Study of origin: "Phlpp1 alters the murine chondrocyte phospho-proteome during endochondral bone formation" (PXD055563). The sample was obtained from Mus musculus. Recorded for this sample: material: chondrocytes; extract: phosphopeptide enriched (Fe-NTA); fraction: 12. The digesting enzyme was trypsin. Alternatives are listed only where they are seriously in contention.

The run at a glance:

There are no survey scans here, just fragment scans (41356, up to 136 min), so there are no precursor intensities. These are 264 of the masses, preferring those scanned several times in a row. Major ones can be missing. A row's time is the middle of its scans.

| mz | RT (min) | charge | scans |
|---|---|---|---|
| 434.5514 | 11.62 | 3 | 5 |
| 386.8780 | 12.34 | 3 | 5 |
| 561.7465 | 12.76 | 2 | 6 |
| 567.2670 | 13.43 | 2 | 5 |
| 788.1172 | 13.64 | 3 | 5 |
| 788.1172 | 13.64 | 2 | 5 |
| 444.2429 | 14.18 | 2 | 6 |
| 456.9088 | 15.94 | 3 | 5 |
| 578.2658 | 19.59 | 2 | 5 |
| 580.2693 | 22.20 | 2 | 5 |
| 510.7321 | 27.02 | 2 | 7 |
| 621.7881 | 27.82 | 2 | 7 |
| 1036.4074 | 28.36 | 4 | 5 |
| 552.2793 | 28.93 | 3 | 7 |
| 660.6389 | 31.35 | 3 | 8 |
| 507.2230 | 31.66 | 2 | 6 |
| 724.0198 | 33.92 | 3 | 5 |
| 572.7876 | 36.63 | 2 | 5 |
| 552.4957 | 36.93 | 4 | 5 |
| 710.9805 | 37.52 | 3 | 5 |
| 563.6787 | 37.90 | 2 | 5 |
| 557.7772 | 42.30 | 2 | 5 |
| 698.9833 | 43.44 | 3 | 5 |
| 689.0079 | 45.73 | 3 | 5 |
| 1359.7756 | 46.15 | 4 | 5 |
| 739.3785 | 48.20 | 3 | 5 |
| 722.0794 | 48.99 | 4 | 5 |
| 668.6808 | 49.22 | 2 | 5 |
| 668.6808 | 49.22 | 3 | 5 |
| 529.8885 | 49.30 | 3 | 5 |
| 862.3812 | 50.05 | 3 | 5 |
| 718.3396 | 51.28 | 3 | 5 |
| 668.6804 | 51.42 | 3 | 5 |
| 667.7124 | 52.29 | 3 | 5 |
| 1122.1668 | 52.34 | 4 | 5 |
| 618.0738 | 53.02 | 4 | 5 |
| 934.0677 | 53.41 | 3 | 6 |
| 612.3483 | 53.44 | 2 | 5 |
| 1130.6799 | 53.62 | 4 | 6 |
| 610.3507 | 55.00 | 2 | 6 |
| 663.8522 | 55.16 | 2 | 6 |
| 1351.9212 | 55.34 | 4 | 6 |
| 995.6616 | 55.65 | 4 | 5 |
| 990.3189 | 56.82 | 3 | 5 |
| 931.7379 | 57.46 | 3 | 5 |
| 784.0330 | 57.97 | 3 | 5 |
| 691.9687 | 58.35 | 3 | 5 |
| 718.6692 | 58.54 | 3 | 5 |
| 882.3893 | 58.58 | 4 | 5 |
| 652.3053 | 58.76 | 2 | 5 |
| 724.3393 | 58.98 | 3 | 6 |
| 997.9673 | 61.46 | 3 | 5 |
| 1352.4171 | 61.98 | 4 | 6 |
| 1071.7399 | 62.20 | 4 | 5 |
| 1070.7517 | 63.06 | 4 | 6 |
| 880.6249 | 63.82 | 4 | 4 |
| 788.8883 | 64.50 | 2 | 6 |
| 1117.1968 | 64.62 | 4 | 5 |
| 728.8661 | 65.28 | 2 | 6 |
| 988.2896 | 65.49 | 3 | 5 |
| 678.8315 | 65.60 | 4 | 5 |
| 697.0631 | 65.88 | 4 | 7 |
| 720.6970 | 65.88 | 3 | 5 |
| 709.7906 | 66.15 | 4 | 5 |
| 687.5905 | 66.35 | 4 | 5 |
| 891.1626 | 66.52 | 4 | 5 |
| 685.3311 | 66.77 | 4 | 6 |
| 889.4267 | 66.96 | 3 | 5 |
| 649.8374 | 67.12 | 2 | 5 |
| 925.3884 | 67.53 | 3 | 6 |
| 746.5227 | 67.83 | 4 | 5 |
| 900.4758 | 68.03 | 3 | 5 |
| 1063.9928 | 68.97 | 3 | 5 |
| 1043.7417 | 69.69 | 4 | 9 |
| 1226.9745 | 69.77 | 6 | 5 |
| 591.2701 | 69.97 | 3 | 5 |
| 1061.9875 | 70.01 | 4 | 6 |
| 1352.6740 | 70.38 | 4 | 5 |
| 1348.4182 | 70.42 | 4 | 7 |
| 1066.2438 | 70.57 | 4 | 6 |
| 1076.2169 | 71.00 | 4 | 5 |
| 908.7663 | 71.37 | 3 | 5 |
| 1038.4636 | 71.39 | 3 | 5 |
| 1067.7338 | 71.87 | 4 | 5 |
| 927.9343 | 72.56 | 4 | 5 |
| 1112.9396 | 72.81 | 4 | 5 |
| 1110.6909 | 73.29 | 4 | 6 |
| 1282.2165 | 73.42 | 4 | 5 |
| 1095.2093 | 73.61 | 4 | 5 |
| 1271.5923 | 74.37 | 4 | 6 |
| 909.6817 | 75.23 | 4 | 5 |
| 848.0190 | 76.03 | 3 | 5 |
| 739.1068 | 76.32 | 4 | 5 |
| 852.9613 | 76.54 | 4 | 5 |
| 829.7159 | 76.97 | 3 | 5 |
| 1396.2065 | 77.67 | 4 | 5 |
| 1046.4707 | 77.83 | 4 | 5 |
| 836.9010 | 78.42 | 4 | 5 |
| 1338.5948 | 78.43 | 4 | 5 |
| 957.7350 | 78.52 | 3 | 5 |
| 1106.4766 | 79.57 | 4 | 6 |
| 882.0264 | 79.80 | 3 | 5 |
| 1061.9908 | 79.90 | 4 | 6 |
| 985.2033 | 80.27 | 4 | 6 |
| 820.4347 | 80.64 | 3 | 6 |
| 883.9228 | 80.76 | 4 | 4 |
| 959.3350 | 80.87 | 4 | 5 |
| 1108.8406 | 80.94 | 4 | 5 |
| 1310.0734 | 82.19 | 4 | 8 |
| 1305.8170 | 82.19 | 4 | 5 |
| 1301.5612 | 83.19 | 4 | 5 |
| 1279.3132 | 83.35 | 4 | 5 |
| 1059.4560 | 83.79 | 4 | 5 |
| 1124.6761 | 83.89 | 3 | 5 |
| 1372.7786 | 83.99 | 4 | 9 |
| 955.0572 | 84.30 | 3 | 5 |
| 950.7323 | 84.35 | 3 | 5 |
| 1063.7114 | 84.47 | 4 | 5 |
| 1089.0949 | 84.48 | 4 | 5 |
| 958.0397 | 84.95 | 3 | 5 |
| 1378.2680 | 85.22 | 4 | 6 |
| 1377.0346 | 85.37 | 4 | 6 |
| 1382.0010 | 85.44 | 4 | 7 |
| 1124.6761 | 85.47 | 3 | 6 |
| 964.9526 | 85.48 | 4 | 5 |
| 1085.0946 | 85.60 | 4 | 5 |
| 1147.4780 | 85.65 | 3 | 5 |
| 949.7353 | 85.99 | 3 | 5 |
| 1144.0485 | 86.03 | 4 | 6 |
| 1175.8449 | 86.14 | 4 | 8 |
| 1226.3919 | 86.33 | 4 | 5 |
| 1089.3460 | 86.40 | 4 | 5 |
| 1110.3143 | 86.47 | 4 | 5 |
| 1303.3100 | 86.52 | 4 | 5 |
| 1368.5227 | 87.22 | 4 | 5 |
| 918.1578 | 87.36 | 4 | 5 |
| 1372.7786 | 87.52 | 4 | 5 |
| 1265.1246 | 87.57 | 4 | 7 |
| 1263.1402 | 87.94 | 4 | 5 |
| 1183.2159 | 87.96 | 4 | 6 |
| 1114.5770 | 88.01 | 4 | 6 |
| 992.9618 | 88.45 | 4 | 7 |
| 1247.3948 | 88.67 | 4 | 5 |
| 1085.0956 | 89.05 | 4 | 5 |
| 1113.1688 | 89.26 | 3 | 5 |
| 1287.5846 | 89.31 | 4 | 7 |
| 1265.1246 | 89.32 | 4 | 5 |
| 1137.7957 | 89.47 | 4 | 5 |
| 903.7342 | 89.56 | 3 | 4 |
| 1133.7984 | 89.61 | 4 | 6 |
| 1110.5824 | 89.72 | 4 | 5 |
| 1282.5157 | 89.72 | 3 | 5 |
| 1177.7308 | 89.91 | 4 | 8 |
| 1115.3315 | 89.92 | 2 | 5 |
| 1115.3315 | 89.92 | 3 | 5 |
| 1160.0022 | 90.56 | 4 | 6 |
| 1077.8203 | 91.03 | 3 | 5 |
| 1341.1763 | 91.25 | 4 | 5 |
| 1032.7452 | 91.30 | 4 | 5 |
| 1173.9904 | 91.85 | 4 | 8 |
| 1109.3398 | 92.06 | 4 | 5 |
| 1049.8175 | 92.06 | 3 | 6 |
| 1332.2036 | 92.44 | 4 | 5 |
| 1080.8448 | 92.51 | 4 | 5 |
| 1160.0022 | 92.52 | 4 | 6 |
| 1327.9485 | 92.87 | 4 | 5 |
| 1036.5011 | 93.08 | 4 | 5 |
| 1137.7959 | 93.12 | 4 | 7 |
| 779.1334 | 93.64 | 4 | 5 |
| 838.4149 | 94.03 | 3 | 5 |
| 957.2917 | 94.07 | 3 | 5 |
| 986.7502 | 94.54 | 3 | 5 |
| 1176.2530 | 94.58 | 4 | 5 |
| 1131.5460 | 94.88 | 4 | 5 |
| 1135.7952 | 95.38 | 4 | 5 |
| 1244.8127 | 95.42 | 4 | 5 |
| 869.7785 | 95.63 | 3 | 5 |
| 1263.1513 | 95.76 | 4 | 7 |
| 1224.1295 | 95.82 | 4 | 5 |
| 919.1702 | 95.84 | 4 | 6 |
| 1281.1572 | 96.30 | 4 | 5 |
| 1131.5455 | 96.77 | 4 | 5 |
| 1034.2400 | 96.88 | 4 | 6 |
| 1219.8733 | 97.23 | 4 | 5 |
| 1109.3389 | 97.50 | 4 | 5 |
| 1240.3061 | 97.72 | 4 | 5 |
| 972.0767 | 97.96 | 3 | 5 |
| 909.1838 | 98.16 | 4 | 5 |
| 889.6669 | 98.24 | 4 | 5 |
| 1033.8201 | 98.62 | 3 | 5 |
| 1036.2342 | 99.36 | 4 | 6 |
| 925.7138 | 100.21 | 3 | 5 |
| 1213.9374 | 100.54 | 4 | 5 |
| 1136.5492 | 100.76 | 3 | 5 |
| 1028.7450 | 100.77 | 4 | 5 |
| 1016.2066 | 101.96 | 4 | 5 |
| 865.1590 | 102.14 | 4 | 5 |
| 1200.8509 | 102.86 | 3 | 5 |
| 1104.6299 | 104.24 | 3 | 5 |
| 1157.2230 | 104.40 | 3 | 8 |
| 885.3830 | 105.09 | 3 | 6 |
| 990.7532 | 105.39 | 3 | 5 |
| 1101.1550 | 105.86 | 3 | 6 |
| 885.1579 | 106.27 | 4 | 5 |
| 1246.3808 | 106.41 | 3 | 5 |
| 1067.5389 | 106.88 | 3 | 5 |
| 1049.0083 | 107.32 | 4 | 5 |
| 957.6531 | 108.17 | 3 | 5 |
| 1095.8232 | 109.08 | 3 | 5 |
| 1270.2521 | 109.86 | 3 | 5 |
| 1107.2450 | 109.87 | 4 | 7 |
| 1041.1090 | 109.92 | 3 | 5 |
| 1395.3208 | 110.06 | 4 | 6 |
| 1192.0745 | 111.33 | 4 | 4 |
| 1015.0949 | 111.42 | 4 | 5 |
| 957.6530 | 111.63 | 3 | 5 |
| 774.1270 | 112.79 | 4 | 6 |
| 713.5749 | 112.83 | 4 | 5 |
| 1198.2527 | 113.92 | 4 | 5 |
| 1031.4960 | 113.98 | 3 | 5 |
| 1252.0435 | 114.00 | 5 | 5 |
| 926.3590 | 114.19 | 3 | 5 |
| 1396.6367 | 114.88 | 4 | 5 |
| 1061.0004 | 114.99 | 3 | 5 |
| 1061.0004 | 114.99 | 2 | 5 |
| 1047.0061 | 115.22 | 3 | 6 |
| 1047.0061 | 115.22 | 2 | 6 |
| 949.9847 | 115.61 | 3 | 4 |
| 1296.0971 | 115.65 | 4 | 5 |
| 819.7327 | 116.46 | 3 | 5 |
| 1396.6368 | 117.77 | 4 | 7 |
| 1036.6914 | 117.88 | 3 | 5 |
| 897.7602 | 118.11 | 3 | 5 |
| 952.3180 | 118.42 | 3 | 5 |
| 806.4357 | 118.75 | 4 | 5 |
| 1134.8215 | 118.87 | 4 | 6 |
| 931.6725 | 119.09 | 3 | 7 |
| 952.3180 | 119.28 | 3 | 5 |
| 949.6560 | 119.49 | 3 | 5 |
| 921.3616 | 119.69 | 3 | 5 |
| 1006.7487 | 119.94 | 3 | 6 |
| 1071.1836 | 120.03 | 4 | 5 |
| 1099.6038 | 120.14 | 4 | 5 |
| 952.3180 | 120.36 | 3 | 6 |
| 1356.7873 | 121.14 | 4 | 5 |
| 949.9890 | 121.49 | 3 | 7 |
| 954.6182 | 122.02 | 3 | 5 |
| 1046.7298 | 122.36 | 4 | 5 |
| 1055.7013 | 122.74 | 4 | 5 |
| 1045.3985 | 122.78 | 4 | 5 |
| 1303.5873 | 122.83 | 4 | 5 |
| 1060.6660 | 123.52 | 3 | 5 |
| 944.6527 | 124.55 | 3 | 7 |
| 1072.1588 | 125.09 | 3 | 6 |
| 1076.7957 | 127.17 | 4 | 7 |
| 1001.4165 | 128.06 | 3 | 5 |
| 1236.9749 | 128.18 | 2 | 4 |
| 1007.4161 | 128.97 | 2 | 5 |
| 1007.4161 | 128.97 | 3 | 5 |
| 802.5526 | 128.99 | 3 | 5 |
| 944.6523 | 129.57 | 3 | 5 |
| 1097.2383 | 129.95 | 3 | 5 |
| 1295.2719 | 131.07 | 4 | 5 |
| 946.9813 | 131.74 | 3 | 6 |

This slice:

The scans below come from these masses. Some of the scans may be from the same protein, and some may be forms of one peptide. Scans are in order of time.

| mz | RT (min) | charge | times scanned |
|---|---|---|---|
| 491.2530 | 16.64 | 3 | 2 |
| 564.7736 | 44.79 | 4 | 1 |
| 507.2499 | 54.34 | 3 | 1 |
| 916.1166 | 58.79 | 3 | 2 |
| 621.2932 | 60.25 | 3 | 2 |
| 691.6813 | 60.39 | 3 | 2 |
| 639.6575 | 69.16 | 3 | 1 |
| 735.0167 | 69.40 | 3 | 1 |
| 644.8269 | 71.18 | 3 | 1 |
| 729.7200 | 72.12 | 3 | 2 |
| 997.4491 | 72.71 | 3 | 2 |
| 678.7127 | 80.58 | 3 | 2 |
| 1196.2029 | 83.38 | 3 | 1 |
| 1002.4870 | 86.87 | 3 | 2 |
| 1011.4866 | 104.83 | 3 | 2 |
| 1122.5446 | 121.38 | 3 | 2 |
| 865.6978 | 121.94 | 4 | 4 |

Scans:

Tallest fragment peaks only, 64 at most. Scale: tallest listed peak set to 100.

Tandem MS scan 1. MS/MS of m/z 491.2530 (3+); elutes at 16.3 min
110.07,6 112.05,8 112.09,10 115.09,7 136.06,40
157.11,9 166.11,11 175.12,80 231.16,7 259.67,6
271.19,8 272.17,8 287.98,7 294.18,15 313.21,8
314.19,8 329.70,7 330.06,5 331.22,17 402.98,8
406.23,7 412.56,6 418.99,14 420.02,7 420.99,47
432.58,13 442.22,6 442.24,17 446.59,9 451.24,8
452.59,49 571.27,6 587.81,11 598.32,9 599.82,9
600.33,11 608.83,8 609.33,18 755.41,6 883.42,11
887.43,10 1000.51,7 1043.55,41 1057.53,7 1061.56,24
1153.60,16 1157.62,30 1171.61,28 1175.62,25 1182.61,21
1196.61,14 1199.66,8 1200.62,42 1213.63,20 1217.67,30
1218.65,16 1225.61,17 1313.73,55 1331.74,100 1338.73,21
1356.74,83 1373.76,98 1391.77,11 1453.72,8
Annotation: 175.12 y1 +R; 331.22 y2 +R; 166.11 y2++; 231.16 b1++ +(tmtpro)-R; 259.67 b2++ +G; 571.27 b9++; 157.11 y1-H2O; 313.21 y2-H2O; 314.19 y2-NH3; 294.18 b3-H3PO4++; 329.70 b4-H3PO4++; 1043.55 b9-H3PO4; 1199.66 b10-H3PO4; 600.33 b10-H3PO4++; 112.09 R-NH3 immonium
Interpretation: (tmtpro)-RGS(ph)AGGVGDRR - confident, 99%
Protein: Protein TMED8 (Tmed8, Q3UHI4)

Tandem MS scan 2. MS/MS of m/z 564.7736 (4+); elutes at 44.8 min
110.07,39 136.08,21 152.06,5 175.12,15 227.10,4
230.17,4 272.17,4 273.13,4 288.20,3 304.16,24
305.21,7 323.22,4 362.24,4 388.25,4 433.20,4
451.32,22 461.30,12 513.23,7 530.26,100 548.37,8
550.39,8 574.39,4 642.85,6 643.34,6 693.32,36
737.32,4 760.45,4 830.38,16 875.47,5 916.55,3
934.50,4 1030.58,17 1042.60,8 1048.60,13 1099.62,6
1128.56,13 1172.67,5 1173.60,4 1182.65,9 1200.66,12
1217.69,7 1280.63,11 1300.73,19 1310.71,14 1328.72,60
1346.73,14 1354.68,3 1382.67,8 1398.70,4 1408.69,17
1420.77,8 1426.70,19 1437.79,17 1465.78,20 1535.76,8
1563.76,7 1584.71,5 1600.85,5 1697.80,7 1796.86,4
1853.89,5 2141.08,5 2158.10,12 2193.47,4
Annotation: 175.12 y1 +R; 304.16 y2 +E; 433.20 y3 +E; 530.26 y4 +P; 693.32 y5 +Y; 830.38 y6 +H; 362.24 b1 +(tmtpro)-G; 461.30 b2 +V; 574.39 b3 +I; 760.45 b5 +AD; 916.55 b6 +R; 1426.70 b11; 1563.76 b12 +H; 513.23 y4-NH3; 1584.71 y14-H3PO4; 1697.80 y15-H3PO4; 1796.86 y16-H3PO4; 1042.60 b8-H3PO4; 1099.62 b9-H3PO4; 1200.66 b10-H3PO4; 1280.63 b10-H2O; 1328.72 b11-H3PO4; 1408.69 b11-H2O; 1465.78 b12-H3PO4; 1398.70 a11; 1535.76 a12; 227.10 internal PE; 110.07 H immonium; 136.08 Y immonium; 305.21 intact tag
Interpretation: (tmtpro)-GVIADRGS(ph)GTQHYPEER - fairly confident, 95%
Protein: SAFB-like transcription modulator (Sltm, Q8CH25)

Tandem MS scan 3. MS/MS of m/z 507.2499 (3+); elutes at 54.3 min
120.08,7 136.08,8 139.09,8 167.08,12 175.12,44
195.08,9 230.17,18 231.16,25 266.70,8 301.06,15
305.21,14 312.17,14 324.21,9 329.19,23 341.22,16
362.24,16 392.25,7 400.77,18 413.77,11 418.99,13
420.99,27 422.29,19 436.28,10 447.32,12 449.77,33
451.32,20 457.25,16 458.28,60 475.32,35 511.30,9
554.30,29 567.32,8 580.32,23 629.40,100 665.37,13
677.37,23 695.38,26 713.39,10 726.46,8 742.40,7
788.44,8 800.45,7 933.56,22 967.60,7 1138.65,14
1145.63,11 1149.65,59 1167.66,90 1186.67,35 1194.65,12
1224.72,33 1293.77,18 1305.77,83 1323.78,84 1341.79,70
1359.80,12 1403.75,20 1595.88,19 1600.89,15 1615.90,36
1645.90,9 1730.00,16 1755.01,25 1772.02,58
Annotation: 175.12 y1 +R; 329.19 y3 +PG; 231.16 b1++ +(tmtpro)-R; 312.17 y3-NH3; 511.30 y5-H3PO4; 695.38 y7-H3PO4; 629.40 b3-H3PO4; 726.46 b4-H3PO4; 305.21 intact tag
Interpretation: (tmtpro)-RVS(ph)PSS(ph)LPGR - leaning, 65% / (tmtpro)-RVS(ph)PS(ph)SLPGR - doubtful, 25% / (tmtpro)-RVSPS(ph)S(ph)LPGR - doubtful, 5%
Protein: Transmembrane protein 201 (Tmem201, A2A8U2)

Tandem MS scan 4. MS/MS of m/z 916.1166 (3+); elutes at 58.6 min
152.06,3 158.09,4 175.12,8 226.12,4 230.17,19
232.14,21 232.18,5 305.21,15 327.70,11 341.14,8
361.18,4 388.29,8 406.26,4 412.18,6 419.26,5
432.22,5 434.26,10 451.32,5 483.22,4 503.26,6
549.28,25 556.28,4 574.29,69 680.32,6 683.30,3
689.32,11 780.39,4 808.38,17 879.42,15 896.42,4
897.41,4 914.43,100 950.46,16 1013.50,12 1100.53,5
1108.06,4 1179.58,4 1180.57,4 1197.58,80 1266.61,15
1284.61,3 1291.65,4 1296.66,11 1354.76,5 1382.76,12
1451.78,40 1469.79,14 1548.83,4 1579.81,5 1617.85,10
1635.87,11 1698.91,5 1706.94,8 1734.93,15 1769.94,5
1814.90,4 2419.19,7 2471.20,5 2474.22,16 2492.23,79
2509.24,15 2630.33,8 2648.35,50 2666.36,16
Annotation: 175.12 y1 +R; 232.14 y2 +G; 361.18 y3 +E; 432.22 y4 +A; 503.26 y5 +A; 574.29 y6 +A; 689.32 y7 +D; 914.43 y9 +PQ; 1013.50 y10 +V; 1100.53 y11 +S; 1197.58 y12 +P; 434.26 b1 +(tmtpro)-E; 549.28 b2 +D; 680.32 b3 +M; 808.38 b4 +Q; 879.42 b5 +A; 950.46 b6 +A; 1382.76 b7 +K(tmtpro); 158.09 y1-NH3; 556.28 y6-H2O; 896.42 y9-H2O; 897.41 y9-NH3; 1179.58 y12-H2O; 1180.57 y12-NH3; 1266.61 y13-H3PO4; 1698.91 y14-H3PO4; 1769.94 y15-H3PO4; 1108.06 y19-H3PO4++; 1451.78 b8-H3PO4; 1548.83 b9-H3PO4; 1635.87 b10-H3PO4; 1734.93 b11-H3PO4; 1814.90 b11-H2O; 406.26 a1; 780.39 a4; 1354.76 a7; 226.12 internal PQ; 341.14 internal PQD; 412.18 internal PQDA; 483.22 internal PQDAA; 305.21 intact tag
Interpretation: (tmtpro)-EDMQAAK(tmtpro)S(ph)PSVPQDAAAEGR - confident, 99%
Protein: GON-4-like protein (Gon4l, Q9DB00)

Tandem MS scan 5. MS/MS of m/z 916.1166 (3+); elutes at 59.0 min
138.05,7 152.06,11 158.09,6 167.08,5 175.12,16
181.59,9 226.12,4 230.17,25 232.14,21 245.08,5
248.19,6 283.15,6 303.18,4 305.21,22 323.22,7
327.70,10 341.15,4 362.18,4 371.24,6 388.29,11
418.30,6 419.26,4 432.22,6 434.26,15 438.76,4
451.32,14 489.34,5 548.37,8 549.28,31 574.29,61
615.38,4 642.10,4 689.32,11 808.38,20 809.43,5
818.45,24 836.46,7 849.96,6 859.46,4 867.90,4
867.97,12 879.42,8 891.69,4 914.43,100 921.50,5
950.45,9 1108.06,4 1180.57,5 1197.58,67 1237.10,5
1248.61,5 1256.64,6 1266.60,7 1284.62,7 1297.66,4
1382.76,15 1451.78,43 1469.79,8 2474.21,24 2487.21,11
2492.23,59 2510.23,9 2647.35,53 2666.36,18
The same precursor as scan 4 and at about the same time. The peaks in common include scan 4's b7, y1, y2, y4, y6, y7, y9 and y12.
Annotation: 175.12 y1 +R; 232.14 y2 +G; 432.22 y4 +AE; 574.29 y6 +AA; 689.32 y7 +D; 914.43 y9 +PQ; 1197.58 y12 +PSV; 434.26 b1 +(tmtpro)-E; 549.28 b2 +D; 808.38 b4 +MQ; 879.42 b5 +A; 950.45 b6 +A; 1382.76 b7 +K(tmtpro); 158.09 y1-NH3; 1266.60 y13-H3PO4; 849.96 y14-H3PO4++; 1108.06 y19-H3PO4++; 1451.78 b8-H3PO4; 867.97 b11-H3PO4++; 226.12 internal PQ; 341.15 internal PQD; 305.21 intact tag
Interpretation: (tmtpro)-EDMQAAK(tmtpro)S(ph)PSVPQDAAAEGR - fairly confident, 95%
Protein: GON-4-like protein (Gon4l, Q9DB00)

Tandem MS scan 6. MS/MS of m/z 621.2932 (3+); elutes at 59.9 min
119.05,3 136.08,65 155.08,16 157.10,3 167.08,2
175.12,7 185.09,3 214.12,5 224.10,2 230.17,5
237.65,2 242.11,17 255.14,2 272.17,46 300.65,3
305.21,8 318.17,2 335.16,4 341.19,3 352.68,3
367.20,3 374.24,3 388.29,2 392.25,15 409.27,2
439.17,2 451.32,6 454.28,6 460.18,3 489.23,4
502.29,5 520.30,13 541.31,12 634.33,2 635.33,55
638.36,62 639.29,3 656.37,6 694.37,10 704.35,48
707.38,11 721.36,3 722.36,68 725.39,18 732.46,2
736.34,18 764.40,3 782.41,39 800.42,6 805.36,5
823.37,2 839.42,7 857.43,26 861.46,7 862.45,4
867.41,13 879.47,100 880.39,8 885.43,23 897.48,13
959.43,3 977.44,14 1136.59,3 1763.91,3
Annotation: 175.12 y1 +R; 272.17 y2 +P; 439.17 y3 +S(ph); 639.29 y5 +SL; 736.34 y6 +P; 823.37 y7 +S; 880.39 y8 +G; 977.44 y9 +P; 489.23 y9++; 392.25 b1 +(tmtpro)-S; 520.30 b2 +Q; 635.33 b3 +D; 722.36 b4 +S; 885.43 b5 +Y; 255.14 y2-NH3; 341.19 y3-H3PO4; 454.28 y4-H3PO4; 541.31 y5-H3PO4; 638.36 y6-H3PO4; 725.39 y7-H3PO4; 805.36 y7-H2O; 782.41 y8-H3PO4; 879.47 y9-H3PO4; 959.43 y9-H2O; 502.29 b2-H2O; 704.35 b4-H2O; 867.41 b5-H2O; 694.37 a4; 857.43 a5; 155.08 internal PG; 157.10 internal SP-CO; 167.08 internal SP-H2O; 185.09 internal SP; 224.10 internal PGS-H2O; 242.11 internal PGS; 136.08 Y immonium; 305.21 intact tag
Interpretation: (tmtpro)-SQDSYPGSPSLS(ph)PR - confident, 99%
Protein: Ran-binding protein 10 (Ranbp10, Q6VN19)

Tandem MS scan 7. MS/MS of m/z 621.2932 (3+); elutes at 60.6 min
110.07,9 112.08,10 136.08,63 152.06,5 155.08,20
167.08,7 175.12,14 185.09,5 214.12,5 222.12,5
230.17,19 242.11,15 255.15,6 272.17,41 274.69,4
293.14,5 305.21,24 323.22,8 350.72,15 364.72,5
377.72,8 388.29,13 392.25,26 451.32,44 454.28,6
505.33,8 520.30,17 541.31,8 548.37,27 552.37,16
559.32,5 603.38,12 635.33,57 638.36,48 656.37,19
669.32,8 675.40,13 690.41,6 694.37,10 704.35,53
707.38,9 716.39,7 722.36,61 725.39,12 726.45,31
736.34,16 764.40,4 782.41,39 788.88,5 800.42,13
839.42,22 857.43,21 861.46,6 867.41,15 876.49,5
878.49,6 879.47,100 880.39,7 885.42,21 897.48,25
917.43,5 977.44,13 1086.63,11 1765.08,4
The same precursor as scan 6. Recurring here: that scan's b3, b4, b5, y1, y2, y6, y8 and y9.
Annotation: 175.12 y1 +R; 272.17 y2 +P; 736.34 y6; 880.39 y8 +GS; 977.44 y9 +P; 392.25 b1 +(tmtpro)-S; 520.30 b2 +Q; 635.33 b3 +D; 722.36 b4 +S; 885.42 b5 +Y; 255.15 y2-NH3; 454.28 y4-H3PO4; 541.31 y5-H3PO4; 638.36 y6-H3PO4; 725.39 y7-H3PO4; 782.41 y8-H3PO4; 879.47 y9-H3PO4; 704.35 b4-H2O; 867.41 b5-H2O; 694.37 a4; 857.43 a5; 155.08 internal PG; 167.08 internal SP-H2O; 185.09 internal SP; 242.11 internal PGS; 136.08 Y immonium; 305.21 intact tag
Interpretation: (tmtpro)-SQDSYPGSPSLS(ph)PR - fairly confident, 95%
Protein: Ran-binding protein 10 (Ranbp10, Q6VN19)

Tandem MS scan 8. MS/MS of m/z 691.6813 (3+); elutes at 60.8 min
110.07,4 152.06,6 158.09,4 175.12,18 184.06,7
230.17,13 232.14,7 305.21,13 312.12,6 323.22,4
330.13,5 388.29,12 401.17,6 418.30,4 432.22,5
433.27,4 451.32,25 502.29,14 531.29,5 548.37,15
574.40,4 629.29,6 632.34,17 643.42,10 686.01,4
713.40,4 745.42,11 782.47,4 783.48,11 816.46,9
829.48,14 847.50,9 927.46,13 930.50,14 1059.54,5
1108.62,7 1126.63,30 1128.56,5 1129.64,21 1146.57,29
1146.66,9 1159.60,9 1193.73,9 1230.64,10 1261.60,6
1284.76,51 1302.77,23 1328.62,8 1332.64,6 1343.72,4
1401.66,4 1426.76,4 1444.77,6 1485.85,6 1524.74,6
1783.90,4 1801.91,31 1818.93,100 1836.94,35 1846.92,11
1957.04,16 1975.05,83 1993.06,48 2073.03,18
Annotation: 175.12 y1 +R; 432.22 y3 +QE; 531.29 y4 +V; 632.34 y5 +T; 745.42 y6 +L; 816.46 y7 +A; 930.50 y8 +N; 1059.54 y9 +E; 1146.57 y10 +S; 1261.60 y11 +D; 1332.64 y12 +A; 418.30 b1 +(tmtpro)-L; 574.40 b2 +R; 927.46 b5 +S(ph)AD; 629.29 b8++ +SEN; 1328.62 b9 +A; 158.09 y1-NH3; 1128.56 y10-H2O; 1401.66 y13-H3PO4; 643.42 b3-H3PO4; 829.48 b5-H3PO4; 1159.60 b8-H3PO4; 1230.64 b9-H3PO4; 1343.72 b10-H3PO4; 1444.77 b11-H3PO4; 1524.74 b11-H2O; 713.40 a3; 686.01 precursor-NH3+++; 2073.03 precursor; 305.21 intact tag
Interpretation: (tmtpro)-LRS(ph)ADSENALTVQER - confident, 99%
Protein: Mitogen-activated protein kinase kinase kinase 3 (Map3k3, Q61084)

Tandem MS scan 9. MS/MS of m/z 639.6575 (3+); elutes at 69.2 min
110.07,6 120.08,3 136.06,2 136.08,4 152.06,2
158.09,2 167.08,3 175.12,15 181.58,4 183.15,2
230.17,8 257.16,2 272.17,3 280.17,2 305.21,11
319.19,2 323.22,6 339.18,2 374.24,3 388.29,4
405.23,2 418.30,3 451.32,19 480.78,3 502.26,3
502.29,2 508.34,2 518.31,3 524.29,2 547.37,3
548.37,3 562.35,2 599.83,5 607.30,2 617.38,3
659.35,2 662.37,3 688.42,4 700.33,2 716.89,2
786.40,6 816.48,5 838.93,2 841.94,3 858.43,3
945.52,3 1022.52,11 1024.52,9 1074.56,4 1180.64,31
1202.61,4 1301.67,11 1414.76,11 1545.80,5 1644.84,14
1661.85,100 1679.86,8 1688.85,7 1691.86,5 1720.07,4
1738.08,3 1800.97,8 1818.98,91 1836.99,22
Annotation: 175.12 y1 +R; 405.23 y3 +MV; 518.31 y4 +L; 617.38 y5 +V; 688.42 y6 +A; 816.48 y7 +Q; 945.52 y8 +E; 1074.56 y9 +E; 659.35 y11++ +SR; 700.33 b9++; 158.09 y1-NH3; 257.16 y2-NH3; 502.29 b2-H3PO4; 502.26 b6-H3PO4++; 1202.61 b8-H3PO4; 1301.67 b9-H3PO4; 1414.76 b10-H3PO4; 1545.80 b11-H3PO4; 305.21 intact tag
Interpretation: (tmtpro)-S(ph)QSREEQAVLMVR - fairly confident, 95%
Protein: GAS2-like protein 1 (Gas2l1, Q8JZP9)

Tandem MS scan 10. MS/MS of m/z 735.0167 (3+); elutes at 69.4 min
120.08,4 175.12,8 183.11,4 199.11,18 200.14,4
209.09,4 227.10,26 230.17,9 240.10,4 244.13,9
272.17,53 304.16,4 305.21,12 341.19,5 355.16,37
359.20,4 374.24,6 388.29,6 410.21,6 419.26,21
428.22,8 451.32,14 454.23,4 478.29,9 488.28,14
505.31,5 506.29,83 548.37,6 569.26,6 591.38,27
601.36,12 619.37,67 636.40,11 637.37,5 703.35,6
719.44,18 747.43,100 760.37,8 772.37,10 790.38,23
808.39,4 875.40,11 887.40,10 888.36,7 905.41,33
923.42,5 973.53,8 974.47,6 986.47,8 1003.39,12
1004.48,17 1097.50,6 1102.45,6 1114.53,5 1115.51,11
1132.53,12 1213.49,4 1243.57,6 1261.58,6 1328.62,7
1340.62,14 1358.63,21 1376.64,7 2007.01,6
Annotation: 175.12 y1 +R; 272.17 y2 +P; 359.20 y3 +S; 888.36 y7; 1003.39 y8 +D; 1102.45 y9 +V; 419.26 b1 +(tmtpro)-N; 506.29 b2 +S; 619.37 b3 +L; 747.43 b4 +Q; 973.53 b6 +PE; 341.19 y3-H2O; 428.22 y4-H3PO4; 703.35 y6-H3PO4; 790.38 y7-H3PO4; 905.41 y8-H3PO4; 1004.48 y9-H3PO4; 1132.53 y10-H3PO4; 1213.49 y10-NH3; 1261.58 y11-H3PO4; 1358.63 y12-H3PO4; 488.28 b2-H2O; 601.36 b3-H2O; 478.29 a2; 591.38 a3; 719.44 a4; 199.11 internal PE-CO; 209.09 internal PE-H2O; 227.10 internal PE; 355.16 internal QPE; 454.23 internal PEQV; 569.26 internal PEQVD; 120.08 F immonium; 305.21 intact tag
Interpretation: (tmtpro)-NSLQPEQVDSFQS(ph)SPR - tentative, 50% / (tmtpro)-NSLQPEQVDSFQSS(ph)PR - tentative, 50%
Protein: Proliferation marker protein Ki-67 (Mki67, E9PVX6)

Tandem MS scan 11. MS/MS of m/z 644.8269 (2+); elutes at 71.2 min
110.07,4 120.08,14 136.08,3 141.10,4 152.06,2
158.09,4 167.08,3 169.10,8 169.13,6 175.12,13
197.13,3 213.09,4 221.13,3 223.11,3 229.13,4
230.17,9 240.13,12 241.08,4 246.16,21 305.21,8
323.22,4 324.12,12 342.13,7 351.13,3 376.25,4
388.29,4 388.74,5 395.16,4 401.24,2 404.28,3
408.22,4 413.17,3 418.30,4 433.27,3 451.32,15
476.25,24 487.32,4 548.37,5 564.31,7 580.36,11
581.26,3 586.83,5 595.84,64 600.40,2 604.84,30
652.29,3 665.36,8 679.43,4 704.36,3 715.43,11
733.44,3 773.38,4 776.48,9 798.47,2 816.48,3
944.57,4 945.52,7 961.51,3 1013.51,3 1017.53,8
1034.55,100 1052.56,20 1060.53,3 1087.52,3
Annotation: 175.12 y1 +R; 246.16 y2 +A; 476.25 y4 +TE; 704.36 y6 +LD; 418.30 b1 +(tmtpro)-L; 158.09 y1-NH3; 229.13 y2-NH3; 773.38 y7-H3PO4; 487.32 b2-H3PO4; 600.40 b3-H3PO4; 715.43 b4-H3PO4; 816.48 b5-H3PO4; 945.52 b6-H3PO4; 595.84 precursor-H3PO4++; 305.21 intact tag
Interpretation: (tmtpro)-LS(ph)LDTEAR - confident, 99%
Protein: SAFB-like transcription modulator (Sltm, Q8CH25)

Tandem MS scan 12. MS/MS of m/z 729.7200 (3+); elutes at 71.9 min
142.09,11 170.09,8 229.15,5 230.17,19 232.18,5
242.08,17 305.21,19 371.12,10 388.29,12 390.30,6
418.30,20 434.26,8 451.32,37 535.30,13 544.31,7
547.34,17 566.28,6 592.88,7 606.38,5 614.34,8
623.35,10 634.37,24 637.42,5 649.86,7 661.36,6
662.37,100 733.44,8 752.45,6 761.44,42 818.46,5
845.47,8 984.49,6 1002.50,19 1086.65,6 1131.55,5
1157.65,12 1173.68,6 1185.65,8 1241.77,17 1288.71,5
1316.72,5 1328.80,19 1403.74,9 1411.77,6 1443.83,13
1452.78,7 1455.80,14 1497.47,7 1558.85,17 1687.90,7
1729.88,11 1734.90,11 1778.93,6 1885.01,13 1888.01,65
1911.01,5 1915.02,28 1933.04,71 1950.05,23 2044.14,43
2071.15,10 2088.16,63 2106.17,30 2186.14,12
Annotation: 451.32 y1 +K(tmtpro); 1002.50 y5; 434.26 b1 +(tmtpro)-E; 535.30 b2 +T; 634.37 b3 +V; 845.47 b5 +PN; 1185.65 b8 +PSR; 984.49 y5-H2O; 1455.80 y10-H3PO4; 1452.78 b11-H3PO4; 606.38 a3; 1157.65 a8; 305.21 intact tag
Interpretation: (tmtpro)-ETVPNPSRPTS(ph)WK(tmtpro) - leaning, 70% / (tmtpro)-ETVPNPSRPT(ph)SWK(tmtpro) - doubtful, 20%
Protein: SAFB-like transcription modulator (Sltm, Q8CH25)

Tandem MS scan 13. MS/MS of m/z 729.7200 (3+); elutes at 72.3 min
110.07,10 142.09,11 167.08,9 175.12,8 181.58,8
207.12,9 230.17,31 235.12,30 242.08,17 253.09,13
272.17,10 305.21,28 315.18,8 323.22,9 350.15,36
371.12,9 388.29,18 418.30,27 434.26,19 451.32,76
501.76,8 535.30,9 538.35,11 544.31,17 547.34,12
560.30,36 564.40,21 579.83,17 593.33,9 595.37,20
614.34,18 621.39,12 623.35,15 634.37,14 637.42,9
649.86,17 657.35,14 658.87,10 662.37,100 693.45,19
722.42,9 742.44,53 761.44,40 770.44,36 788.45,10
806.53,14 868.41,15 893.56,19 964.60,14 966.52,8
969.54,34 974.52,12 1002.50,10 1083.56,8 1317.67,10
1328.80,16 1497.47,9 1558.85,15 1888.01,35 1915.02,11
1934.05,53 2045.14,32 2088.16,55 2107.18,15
Annotation: 451.32 y1 +K(tmtpro); 1002.50 y5; 501.76 y5++; 434.26 b1 +(tmtpro)-E; 535.30 b2 +T; 634.37 b3 +V; 593.33 b8++; 305.21 intact tag
Interpretation: (tmtpro)-ETVPNPSRPTS(ph)WK(tmtpro) - tentative, 60% / (tmtpro)-ETVPNPSRPT(ph)SWK(tmtpro) - doubtful, 30%
Protein: SAFB-like transcription modulator (Sltm, Q8CH25)

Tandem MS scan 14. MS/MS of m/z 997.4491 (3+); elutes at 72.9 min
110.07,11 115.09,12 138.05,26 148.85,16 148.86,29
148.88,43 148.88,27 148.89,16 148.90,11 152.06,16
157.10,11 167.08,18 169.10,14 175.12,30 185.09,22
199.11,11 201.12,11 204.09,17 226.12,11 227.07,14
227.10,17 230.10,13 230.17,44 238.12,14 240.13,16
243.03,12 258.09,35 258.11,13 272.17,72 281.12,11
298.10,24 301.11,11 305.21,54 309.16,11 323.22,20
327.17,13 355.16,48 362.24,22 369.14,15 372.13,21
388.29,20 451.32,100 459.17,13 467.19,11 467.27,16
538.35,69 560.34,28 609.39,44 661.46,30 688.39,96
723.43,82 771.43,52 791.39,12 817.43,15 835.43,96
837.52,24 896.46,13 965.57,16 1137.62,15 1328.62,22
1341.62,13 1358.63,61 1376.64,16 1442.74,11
Annotation: 175.12 y1 +R; 272.17 y2 +P; 362.24 b1 +(tmtpro)-G; 560.34 b3 +PT; 688.39 b4 +Q; 835.43 b5 +M(ox); 1358.63 y12-H3PO4; 771.43 b5-CH4SO; 309.16 internal PTQ-H2O; 327.17 internal PTQ; 372.13 internal PC(cam)N; 459.17 internal PC(cam)NS; 305.21 intact tag
Interpretation: (tmtpro)-GPTQM(ox)PC(cam)NSLQPEQVDSFQSS(ph)PR - tentative, 50% / (tmtpro)-GPTQM(ox)PC(cam)NSLQPEQVDS(ph)FQSSPR - doubtful, 20% / (tmtpro)-GPTQM(ox)PC(cam)NSLQPEQVDSFQS(ph)SPR - doubtful, 10% / (tmtpro)-GPTQM(ox)PC(cam)NS(ph)LQPEQVDSFQSSPR - doubtful, 5%
Protein: Proliferation marker protein Ki-67 (Mki67, E9PVX6)

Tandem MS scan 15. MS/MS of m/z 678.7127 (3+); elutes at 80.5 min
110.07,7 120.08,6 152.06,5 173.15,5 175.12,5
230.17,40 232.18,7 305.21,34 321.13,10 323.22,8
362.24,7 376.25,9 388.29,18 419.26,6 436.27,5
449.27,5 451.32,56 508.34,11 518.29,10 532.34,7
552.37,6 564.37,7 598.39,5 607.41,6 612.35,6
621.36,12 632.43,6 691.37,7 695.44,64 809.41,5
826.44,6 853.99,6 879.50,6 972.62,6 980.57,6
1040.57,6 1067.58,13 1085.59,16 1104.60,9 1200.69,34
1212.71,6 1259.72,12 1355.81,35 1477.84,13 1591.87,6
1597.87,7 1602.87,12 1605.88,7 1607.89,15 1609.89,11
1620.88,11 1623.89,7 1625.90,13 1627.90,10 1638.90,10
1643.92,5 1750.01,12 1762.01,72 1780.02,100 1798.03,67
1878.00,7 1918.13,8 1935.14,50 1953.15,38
Annotation: 451.32 y1 +K(tmtpro); 598.39 y2 +F; 695.44 y3 +P; 564.37 y4++ +K(tmtpro); 362.24 b1 +(tmtpro)-G; 449.27 b2 +S; 518.29 b3-H3PO4; 809.41 b6-H3PO4; 621.36 b7-H3PO4++; 120.08 F immonium; 305.21 intact tag
Interpretation: (tmtpro)-GSS(ph)SGFK(tmtpro)PFK(tmtpro) - tentative, 60% / (tmtpro)-GSSS(ph)GFK(tmtpro)PFK(tmtpro) - doubtful, 35%
Protein: SAFB-like transcription modulator (Sltm, Q8CH25)

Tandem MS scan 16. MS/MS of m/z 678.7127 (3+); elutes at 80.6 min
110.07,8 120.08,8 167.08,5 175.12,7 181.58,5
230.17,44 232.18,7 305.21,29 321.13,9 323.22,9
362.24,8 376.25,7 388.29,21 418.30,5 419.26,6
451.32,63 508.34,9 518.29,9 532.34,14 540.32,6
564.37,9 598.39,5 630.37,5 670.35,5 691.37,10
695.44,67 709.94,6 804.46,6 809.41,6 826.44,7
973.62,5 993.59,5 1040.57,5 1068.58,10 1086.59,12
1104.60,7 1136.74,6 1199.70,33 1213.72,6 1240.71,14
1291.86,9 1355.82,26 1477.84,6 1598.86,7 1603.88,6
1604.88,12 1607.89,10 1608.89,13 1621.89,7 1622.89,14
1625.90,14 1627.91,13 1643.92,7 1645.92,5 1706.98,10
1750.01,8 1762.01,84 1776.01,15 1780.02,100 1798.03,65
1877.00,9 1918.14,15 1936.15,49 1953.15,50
Annotation: 451.32 y1 +K(tmtpro); 598.39 y2 +F; 695.44 y3 +P; 564.37 y4++ +K(tmtpro); 709.94 y7++ +SGF; 362.24 b1 +(tmtpro)-G; 670.35 b7++; 518.29 b3-H3PO4; 809.41 b6-H3PO4; 120.08 F immonium; 305.21 intact tag
Interpretation: (tmtpro)-GSS(ph)SGFK(tmtpro)PFK(tmtpro) - tentative, 55% / (tmtpro)-GS(ph)SSGFK(tmtpro)PFK(tmtpro) - tentative, 40%
Protein: SAFB-like transcription modulator (Sltm, Q8CH25)

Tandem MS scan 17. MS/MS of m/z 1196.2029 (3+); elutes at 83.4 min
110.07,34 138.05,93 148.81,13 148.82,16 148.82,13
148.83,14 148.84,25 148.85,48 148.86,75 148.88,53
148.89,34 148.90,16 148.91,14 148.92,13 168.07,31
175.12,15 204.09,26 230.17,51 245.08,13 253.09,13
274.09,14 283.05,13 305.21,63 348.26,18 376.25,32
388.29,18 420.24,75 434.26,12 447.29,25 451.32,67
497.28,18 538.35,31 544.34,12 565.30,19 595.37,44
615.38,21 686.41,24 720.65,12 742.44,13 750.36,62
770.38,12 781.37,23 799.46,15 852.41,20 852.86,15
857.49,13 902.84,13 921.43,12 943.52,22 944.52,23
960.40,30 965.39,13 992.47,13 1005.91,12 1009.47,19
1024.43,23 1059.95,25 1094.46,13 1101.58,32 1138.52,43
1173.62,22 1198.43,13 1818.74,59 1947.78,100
Annotation: 451.32 y1 +K(tmtpro); 538.35 y2 +S; 595.37 y3 +G; 742.44 y4 +F; 799.46 y5 +G; 943.52 y7 +SG; 1101.58 y9 +SA; 420.24 b1 +(tmtpro)-D; 750.36 b4 +SQD; 1009.47 b7 +TSA; 1138.52 b8 +E; 110.07 H immonium; 305.21 intact tag; 944.52 y7 iso1
Interpretation: (tmtpro)-DSQDTSAEQSDHDDEVAS(ph)LASASGGFGSK(tmtpro) - tentative, 45% / (tmtpro)-DSQDTSAEQS(ph)DHDDEVASLASASGGFGSK(tmtpro) - tentative, 40%
Protein: Enhancer of mRNA-decapping protein 4 (Edc4, Q3UJB9)

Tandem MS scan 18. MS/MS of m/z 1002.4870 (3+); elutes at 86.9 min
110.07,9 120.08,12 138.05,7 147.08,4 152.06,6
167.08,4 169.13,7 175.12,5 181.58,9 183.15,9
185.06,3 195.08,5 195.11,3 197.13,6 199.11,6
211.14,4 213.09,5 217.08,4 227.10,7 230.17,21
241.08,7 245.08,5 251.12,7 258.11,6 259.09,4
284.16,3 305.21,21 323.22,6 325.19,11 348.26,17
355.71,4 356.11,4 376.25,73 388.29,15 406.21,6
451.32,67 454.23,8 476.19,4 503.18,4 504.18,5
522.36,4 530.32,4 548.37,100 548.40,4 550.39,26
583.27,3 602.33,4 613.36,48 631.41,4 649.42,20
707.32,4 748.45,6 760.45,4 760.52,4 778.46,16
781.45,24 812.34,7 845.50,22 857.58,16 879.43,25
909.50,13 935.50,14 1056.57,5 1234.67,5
Annotation: 451.32 y1 +K(tmtpro); 548.37 y2 +P; 649.42 y3 +T; 778.46 y4 +E; 909.50 y5 +M; 1056.57 y6 +F; 376.25 b1 +(tmtpro)-A; 530.32 b3 +PG; 879.43 b6 +T(ph)PA; 631.41 y3-H2O; 760.45 y4-H2O; 613.36 b4-H3PO4; 781.45 b6-H3PO4; 1234.67 b10-H3PO4; 348.26 a1; 169.13 internal PV-CO; 197.13 internal PV; 199.11 internal TP; 241.08 internal EE-H2O; 258.11 internal QE; 259.09 internal EE; 325.19 internal PVQ; 454.23 internal PVQE; 504.18 internal PGT(ph)PA; 583.27 internal PVQEE; 120.08 F immonium; 305.21 intact tag
Interpretation: (tmtpro)-APGT(ph)PAPVQEENDSTAFMETPK(tmtpro) - confident, 99%
Protein: Proliferation marker protein Ki-67 (Mki67, E9PVX6)

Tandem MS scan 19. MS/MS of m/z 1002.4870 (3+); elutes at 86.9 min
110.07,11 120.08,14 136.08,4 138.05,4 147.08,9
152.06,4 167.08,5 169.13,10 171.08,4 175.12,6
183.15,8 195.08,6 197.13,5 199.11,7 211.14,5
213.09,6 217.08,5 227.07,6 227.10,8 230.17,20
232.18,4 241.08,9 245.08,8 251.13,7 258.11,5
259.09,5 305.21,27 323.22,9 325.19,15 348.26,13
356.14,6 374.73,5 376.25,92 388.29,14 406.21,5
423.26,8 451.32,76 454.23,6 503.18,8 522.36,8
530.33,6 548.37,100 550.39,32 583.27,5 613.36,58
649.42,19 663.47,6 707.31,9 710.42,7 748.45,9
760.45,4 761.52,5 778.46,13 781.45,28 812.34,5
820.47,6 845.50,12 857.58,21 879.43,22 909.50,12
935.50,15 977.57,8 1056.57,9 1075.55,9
The same precursor as scan 18 and at about the same time. Recurring here: that scan's b3, b6, y1, y2, y3, y4, y5 and y6.
Annotation: 451.32 y1 +K(tmtpro); 548.37 y2 +P; 649.42 y3 +T; 778.46 y4 +E; 909.50 y5 +M; 1056.57 y6 +F; 376.25 b1 +(tmtpro)-A; 530.33 b3 +PG; 879.43 b6 +T(ph)PA; 1075.55 b8 +PV; 760.45 y4-H2O; 613.36 b4-H3PO4; 710.42 b5-H3PO4; 781.45 b6-H3PO4; 977.57 b8-H3PO4; 348.26 a1; 169.13 internal PV-CO; 197.13 internal PV; 199.11 internal TP; 241.08 internal EE-H2O; 258.11 internal QE; 259.09 internal EE; 325.19 internal PVQ; 454.23 internal PVQE; 583.27 internal PVQEE; 120.08 F immonium; 305.21 intact tag
Interpretation: (tmtpro)-APGT(ph)PAPVQEENDSTAFMETPK(tmtpro) - confident, 99%
Protein: Proliferation marker protein Ki-67 (Mki67, E9PVX6)

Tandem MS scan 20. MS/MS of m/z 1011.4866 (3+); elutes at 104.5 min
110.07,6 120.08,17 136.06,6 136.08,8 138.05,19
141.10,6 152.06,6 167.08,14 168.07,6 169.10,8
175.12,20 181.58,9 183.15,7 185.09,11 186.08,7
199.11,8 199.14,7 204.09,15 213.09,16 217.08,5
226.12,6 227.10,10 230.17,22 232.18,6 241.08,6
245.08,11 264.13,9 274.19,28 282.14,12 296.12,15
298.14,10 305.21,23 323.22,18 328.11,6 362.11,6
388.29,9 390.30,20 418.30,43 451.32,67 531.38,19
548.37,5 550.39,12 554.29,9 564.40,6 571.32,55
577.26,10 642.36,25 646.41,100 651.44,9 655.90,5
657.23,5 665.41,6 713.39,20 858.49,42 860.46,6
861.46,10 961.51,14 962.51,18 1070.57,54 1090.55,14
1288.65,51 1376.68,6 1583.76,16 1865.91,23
Annotation: 175.12 y1 +R; 274.19 y2 +V; 571.32 y5 +PAE; 642.36 y6 +A; 713.39 y7 +A; 860.46 y8 +F; 961.51 y9 +T; 1090.55 y10 +E; 1288.65 y12 +PT; 418.30 b1 +(tmtpro)-I; 531.38 b2 +L; 646.41 b3 +D; 858.49 b5 +PD; 1070.57 b7 +PD; 554.29 y5-NH3; 1583.76 y15-H3PO4; 390.30 a1; 141.10 internal AP-CO; 167.08 internal PS-H2O; 169.10 internal AP; 185.09 internal PS; 199.11 internal PT; 213.09 internal DP; 227.10 internal PE; 264.13 internal PPS-H2O; 282.14 internal PPS; 298.14 internal PAE; 328.11 internal DPD; 120.08 F immonium; 305.21 intact tag
Interpretation: (tmtpro)-ILDPDPDPPSPES(ph)PTETFAAPAEVR - leaning, 80% / (tmtpro)-ILDPDPDPPS(ph)PESPTETFAAPAEVR - doubtful, 15%
Protein: Spindlin interactor and repressor of chromatin-binding protein (Spindoc, Q05AH6)

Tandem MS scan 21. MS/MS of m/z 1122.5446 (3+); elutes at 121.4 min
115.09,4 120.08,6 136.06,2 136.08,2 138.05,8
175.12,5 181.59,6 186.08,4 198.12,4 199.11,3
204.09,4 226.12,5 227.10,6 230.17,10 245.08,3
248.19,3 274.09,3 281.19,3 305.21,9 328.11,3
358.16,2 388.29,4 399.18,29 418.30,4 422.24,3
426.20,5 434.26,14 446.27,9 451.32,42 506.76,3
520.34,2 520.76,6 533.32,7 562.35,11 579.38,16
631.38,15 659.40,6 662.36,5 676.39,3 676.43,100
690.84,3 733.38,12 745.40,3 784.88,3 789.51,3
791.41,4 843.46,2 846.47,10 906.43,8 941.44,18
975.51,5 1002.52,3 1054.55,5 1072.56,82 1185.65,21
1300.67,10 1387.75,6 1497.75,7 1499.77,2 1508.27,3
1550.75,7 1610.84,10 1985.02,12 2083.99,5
Annotation: 175.12 y1 +R; 446.27 y4 +ALS; 733.38 y7 +ASE; 846.47 y8 +I; 975.51 y9 +E; 1072.56 y10 +P; 1185.65 y11 +I; 1300.67 y12 +D; 941.44 b5; 520.76 b6++ +V; 1054.55 y10-H2O; 1497.75 y14-H3PO4; 1610.84 y15-H3PO4; 631.38 b3-H3PO4; 843.46 b5-H3PO4; 422.24 b5-H3PO4++; 690.84 b10-H2O++; 1387.75 b11-H3PO4; 784.88 b12-H2O++; 305.21 intact tag
Interpretation: (tmtpro)-TRS(ph)PDVISSASTALS(ph)QDIPEIASEALSR - tentative, 45% / (tmtpro)-TRS(ph)PDVIS(ph)SASTALSQDIPEIASEALSR - doubtful, 20% / (tmtpro)-TRS(ph)PDVISS(ph)ASTALSQDIPEIASEALSR - doubtful, 20% / (tmtpro)-TRS(ph)PDVISSAST(ph)ALSQDIPEIASEALSR - doubtful, 10%
Protein: Enhancer of mRNA-decapping protein 4 (Edc4, Q3UJB9)

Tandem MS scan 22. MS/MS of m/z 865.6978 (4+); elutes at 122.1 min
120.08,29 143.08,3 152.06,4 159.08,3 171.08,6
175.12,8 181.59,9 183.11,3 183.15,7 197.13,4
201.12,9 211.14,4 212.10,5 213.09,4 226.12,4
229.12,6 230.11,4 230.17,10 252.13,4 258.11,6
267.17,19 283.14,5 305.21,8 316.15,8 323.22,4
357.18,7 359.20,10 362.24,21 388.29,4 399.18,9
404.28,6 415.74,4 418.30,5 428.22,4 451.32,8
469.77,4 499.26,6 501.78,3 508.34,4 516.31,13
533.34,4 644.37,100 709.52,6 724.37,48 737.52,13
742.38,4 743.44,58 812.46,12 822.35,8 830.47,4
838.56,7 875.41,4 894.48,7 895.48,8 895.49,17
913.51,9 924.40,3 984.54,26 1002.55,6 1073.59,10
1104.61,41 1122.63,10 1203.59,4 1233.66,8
Annotation: 175.12 y1 +R; 359.20 y3 +PS; 822.35 y7; 362.24 b1 +(tmtpro)-G; 516.31 b3 +PG; 644.37 b4 +Q; 743.44 b5 +V; 830.47 b6 +S; 1002.55 b8 +TA; 1073.59 b9 +A; 428.22 y4-H3PO4; 499.26 y5-H3PO4; 724.37 y7-H3PO4; 894.48 y9-H3PO4; 1104.61 y11-H3PO4; 1233.66 y12-H3PO4; 812.46 b6-H2O; 913.51 b7-H2O; 984.54 b8-H2O; 143.08 internal AA; 159.08 internal AS; 183.11 internal LS-H2O; 183.15 internal PL-CO; 201.12 internal LS; 211.14 internal PL; 212.10 internal AAS-H2O; 226.12 internal PQ; 229.12 internal LD; 230.11 internal AAS; 258.11 internal QE; 283.14 internal PGQ; 316.15 internal SLD; 357.18 internal DLQ; 305.21 intact tag
Interpretation: (tmtpro)-GPGQVSTAASALSLDLQEVEPLGLPQAS(ph)PSR - confident, 98%
Protein: Enhancer of mRNA-decapping protein 4 (Edc4, Q3UJB9)

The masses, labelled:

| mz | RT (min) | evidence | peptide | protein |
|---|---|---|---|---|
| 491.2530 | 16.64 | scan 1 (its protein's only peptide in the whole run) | (tmtpro)-RGS(ph)AGGVGDRR | Tmed8 (rests on one peptide) |
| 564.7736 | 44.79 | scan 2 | (tmtpro)-GVIADRGS(ph)GTQHYPEER | Sltm |
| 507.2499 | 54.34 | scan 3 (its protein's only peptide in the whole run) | (tmtpro)-RVS(ph)PSS(ph)LPGR (site uncertain) | Tmem201 (rests on one peptide) |
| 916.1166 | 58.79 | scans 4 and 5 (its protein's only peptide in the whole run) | (tmtpro)-EDMQAAK(tmtpro)S(ph)PSVPQDAAAEGR | Gon4l (rests on one peptide) |
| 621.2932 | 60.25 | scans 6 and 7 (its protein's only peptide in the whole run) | (tmtpro)-SQDSYPGSPSLS(ph)PR | Ranbp10 (rests on one peptide) |
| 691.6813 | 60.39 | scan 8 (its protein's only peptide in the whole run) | (tmtpro)-LRS(ph)ADSENALTVQER | Map3k3 (rests on one peptide) |
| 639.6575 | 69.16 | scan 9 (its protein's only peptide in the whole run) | (tmtpro)-S(ph)QSREEQAVLMVR | Gas2l1 (rests on one peptide) |
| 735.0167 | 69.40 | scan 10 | (tmtpro)-NSLQPEQVDSFQS(ph)SPR (site uncertain) | Mki67 |
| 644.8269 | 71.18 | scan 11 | (tmtpro)-LS(ph)LDTEAR | Sltm |
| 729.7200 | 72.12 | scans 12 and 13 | (tmtpro)-ETVPNPSRPTS(ph)WK(tmtpro) (site uncertain) | Sltm |
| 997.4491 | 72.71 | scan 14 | (tmtpro)-GPTQM(ox)PC(cam)NSLQPEQVDSFQSS(ph)PR (site uncertain) | Mki67 |
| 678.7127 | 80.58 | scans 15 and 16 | (tmtpro)-GSS(ph)SGFK(tmtpro)PFK(tmtpro) (site uncertain) | Sltm |
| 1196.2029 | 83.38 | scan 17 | (tmtpro)-DSQDTSAEQSDHDDEVAS(ph)LASASGGFGSK(tmtpro) (site uncertain) | Edc4 |
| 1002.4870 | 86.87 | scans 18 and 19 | (tmtpro)-APGT(ph)PAPVQEENDSTAFMETPK(tmtpro) | Mki67 |
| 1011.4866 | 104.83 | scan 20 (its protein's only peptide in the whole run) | (tmtpro)-ILDPDPDPPSPES(ph)PTETFAAPAEVR (site uncertain) | Spindoc (rests on one peptide) |
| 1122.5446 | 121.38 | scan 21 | (tmtpro)-TRS(ph)PDVISSASTALS(ph)QDIPEIASEALSR (site uncertain) | Edc4 |
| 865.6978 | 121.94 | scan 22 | (tmtpro)-GPGQVSTAASALSLDLQEVEPLGLPQAS(ph)PSR | Edc4 |

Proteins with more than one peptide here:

- Scans 2, 11, 12, 13, 15 and 16: 4 peptides of SAFB-like transcription modulator (Sltm, Q8CH25). These scans cover residues 746-753, 869-881, 932-948 and 1015-1024 of its 1031 residues.
- Scans 10, 14, 18 and 19: 3 peptides of Proliferation marker protein Ki-67 (Mki67, E9PVX6). These scans cover residues 1156-1177 and 2760-2782 of its 3177 residues.
- Scans 17, 21 and 22: 3 peptides of Enhancer of mRNA-decapping protein 4 (Edc4, Q3UJB9). These scans cover residues 700-758 and 875-903 of its 1406 residues.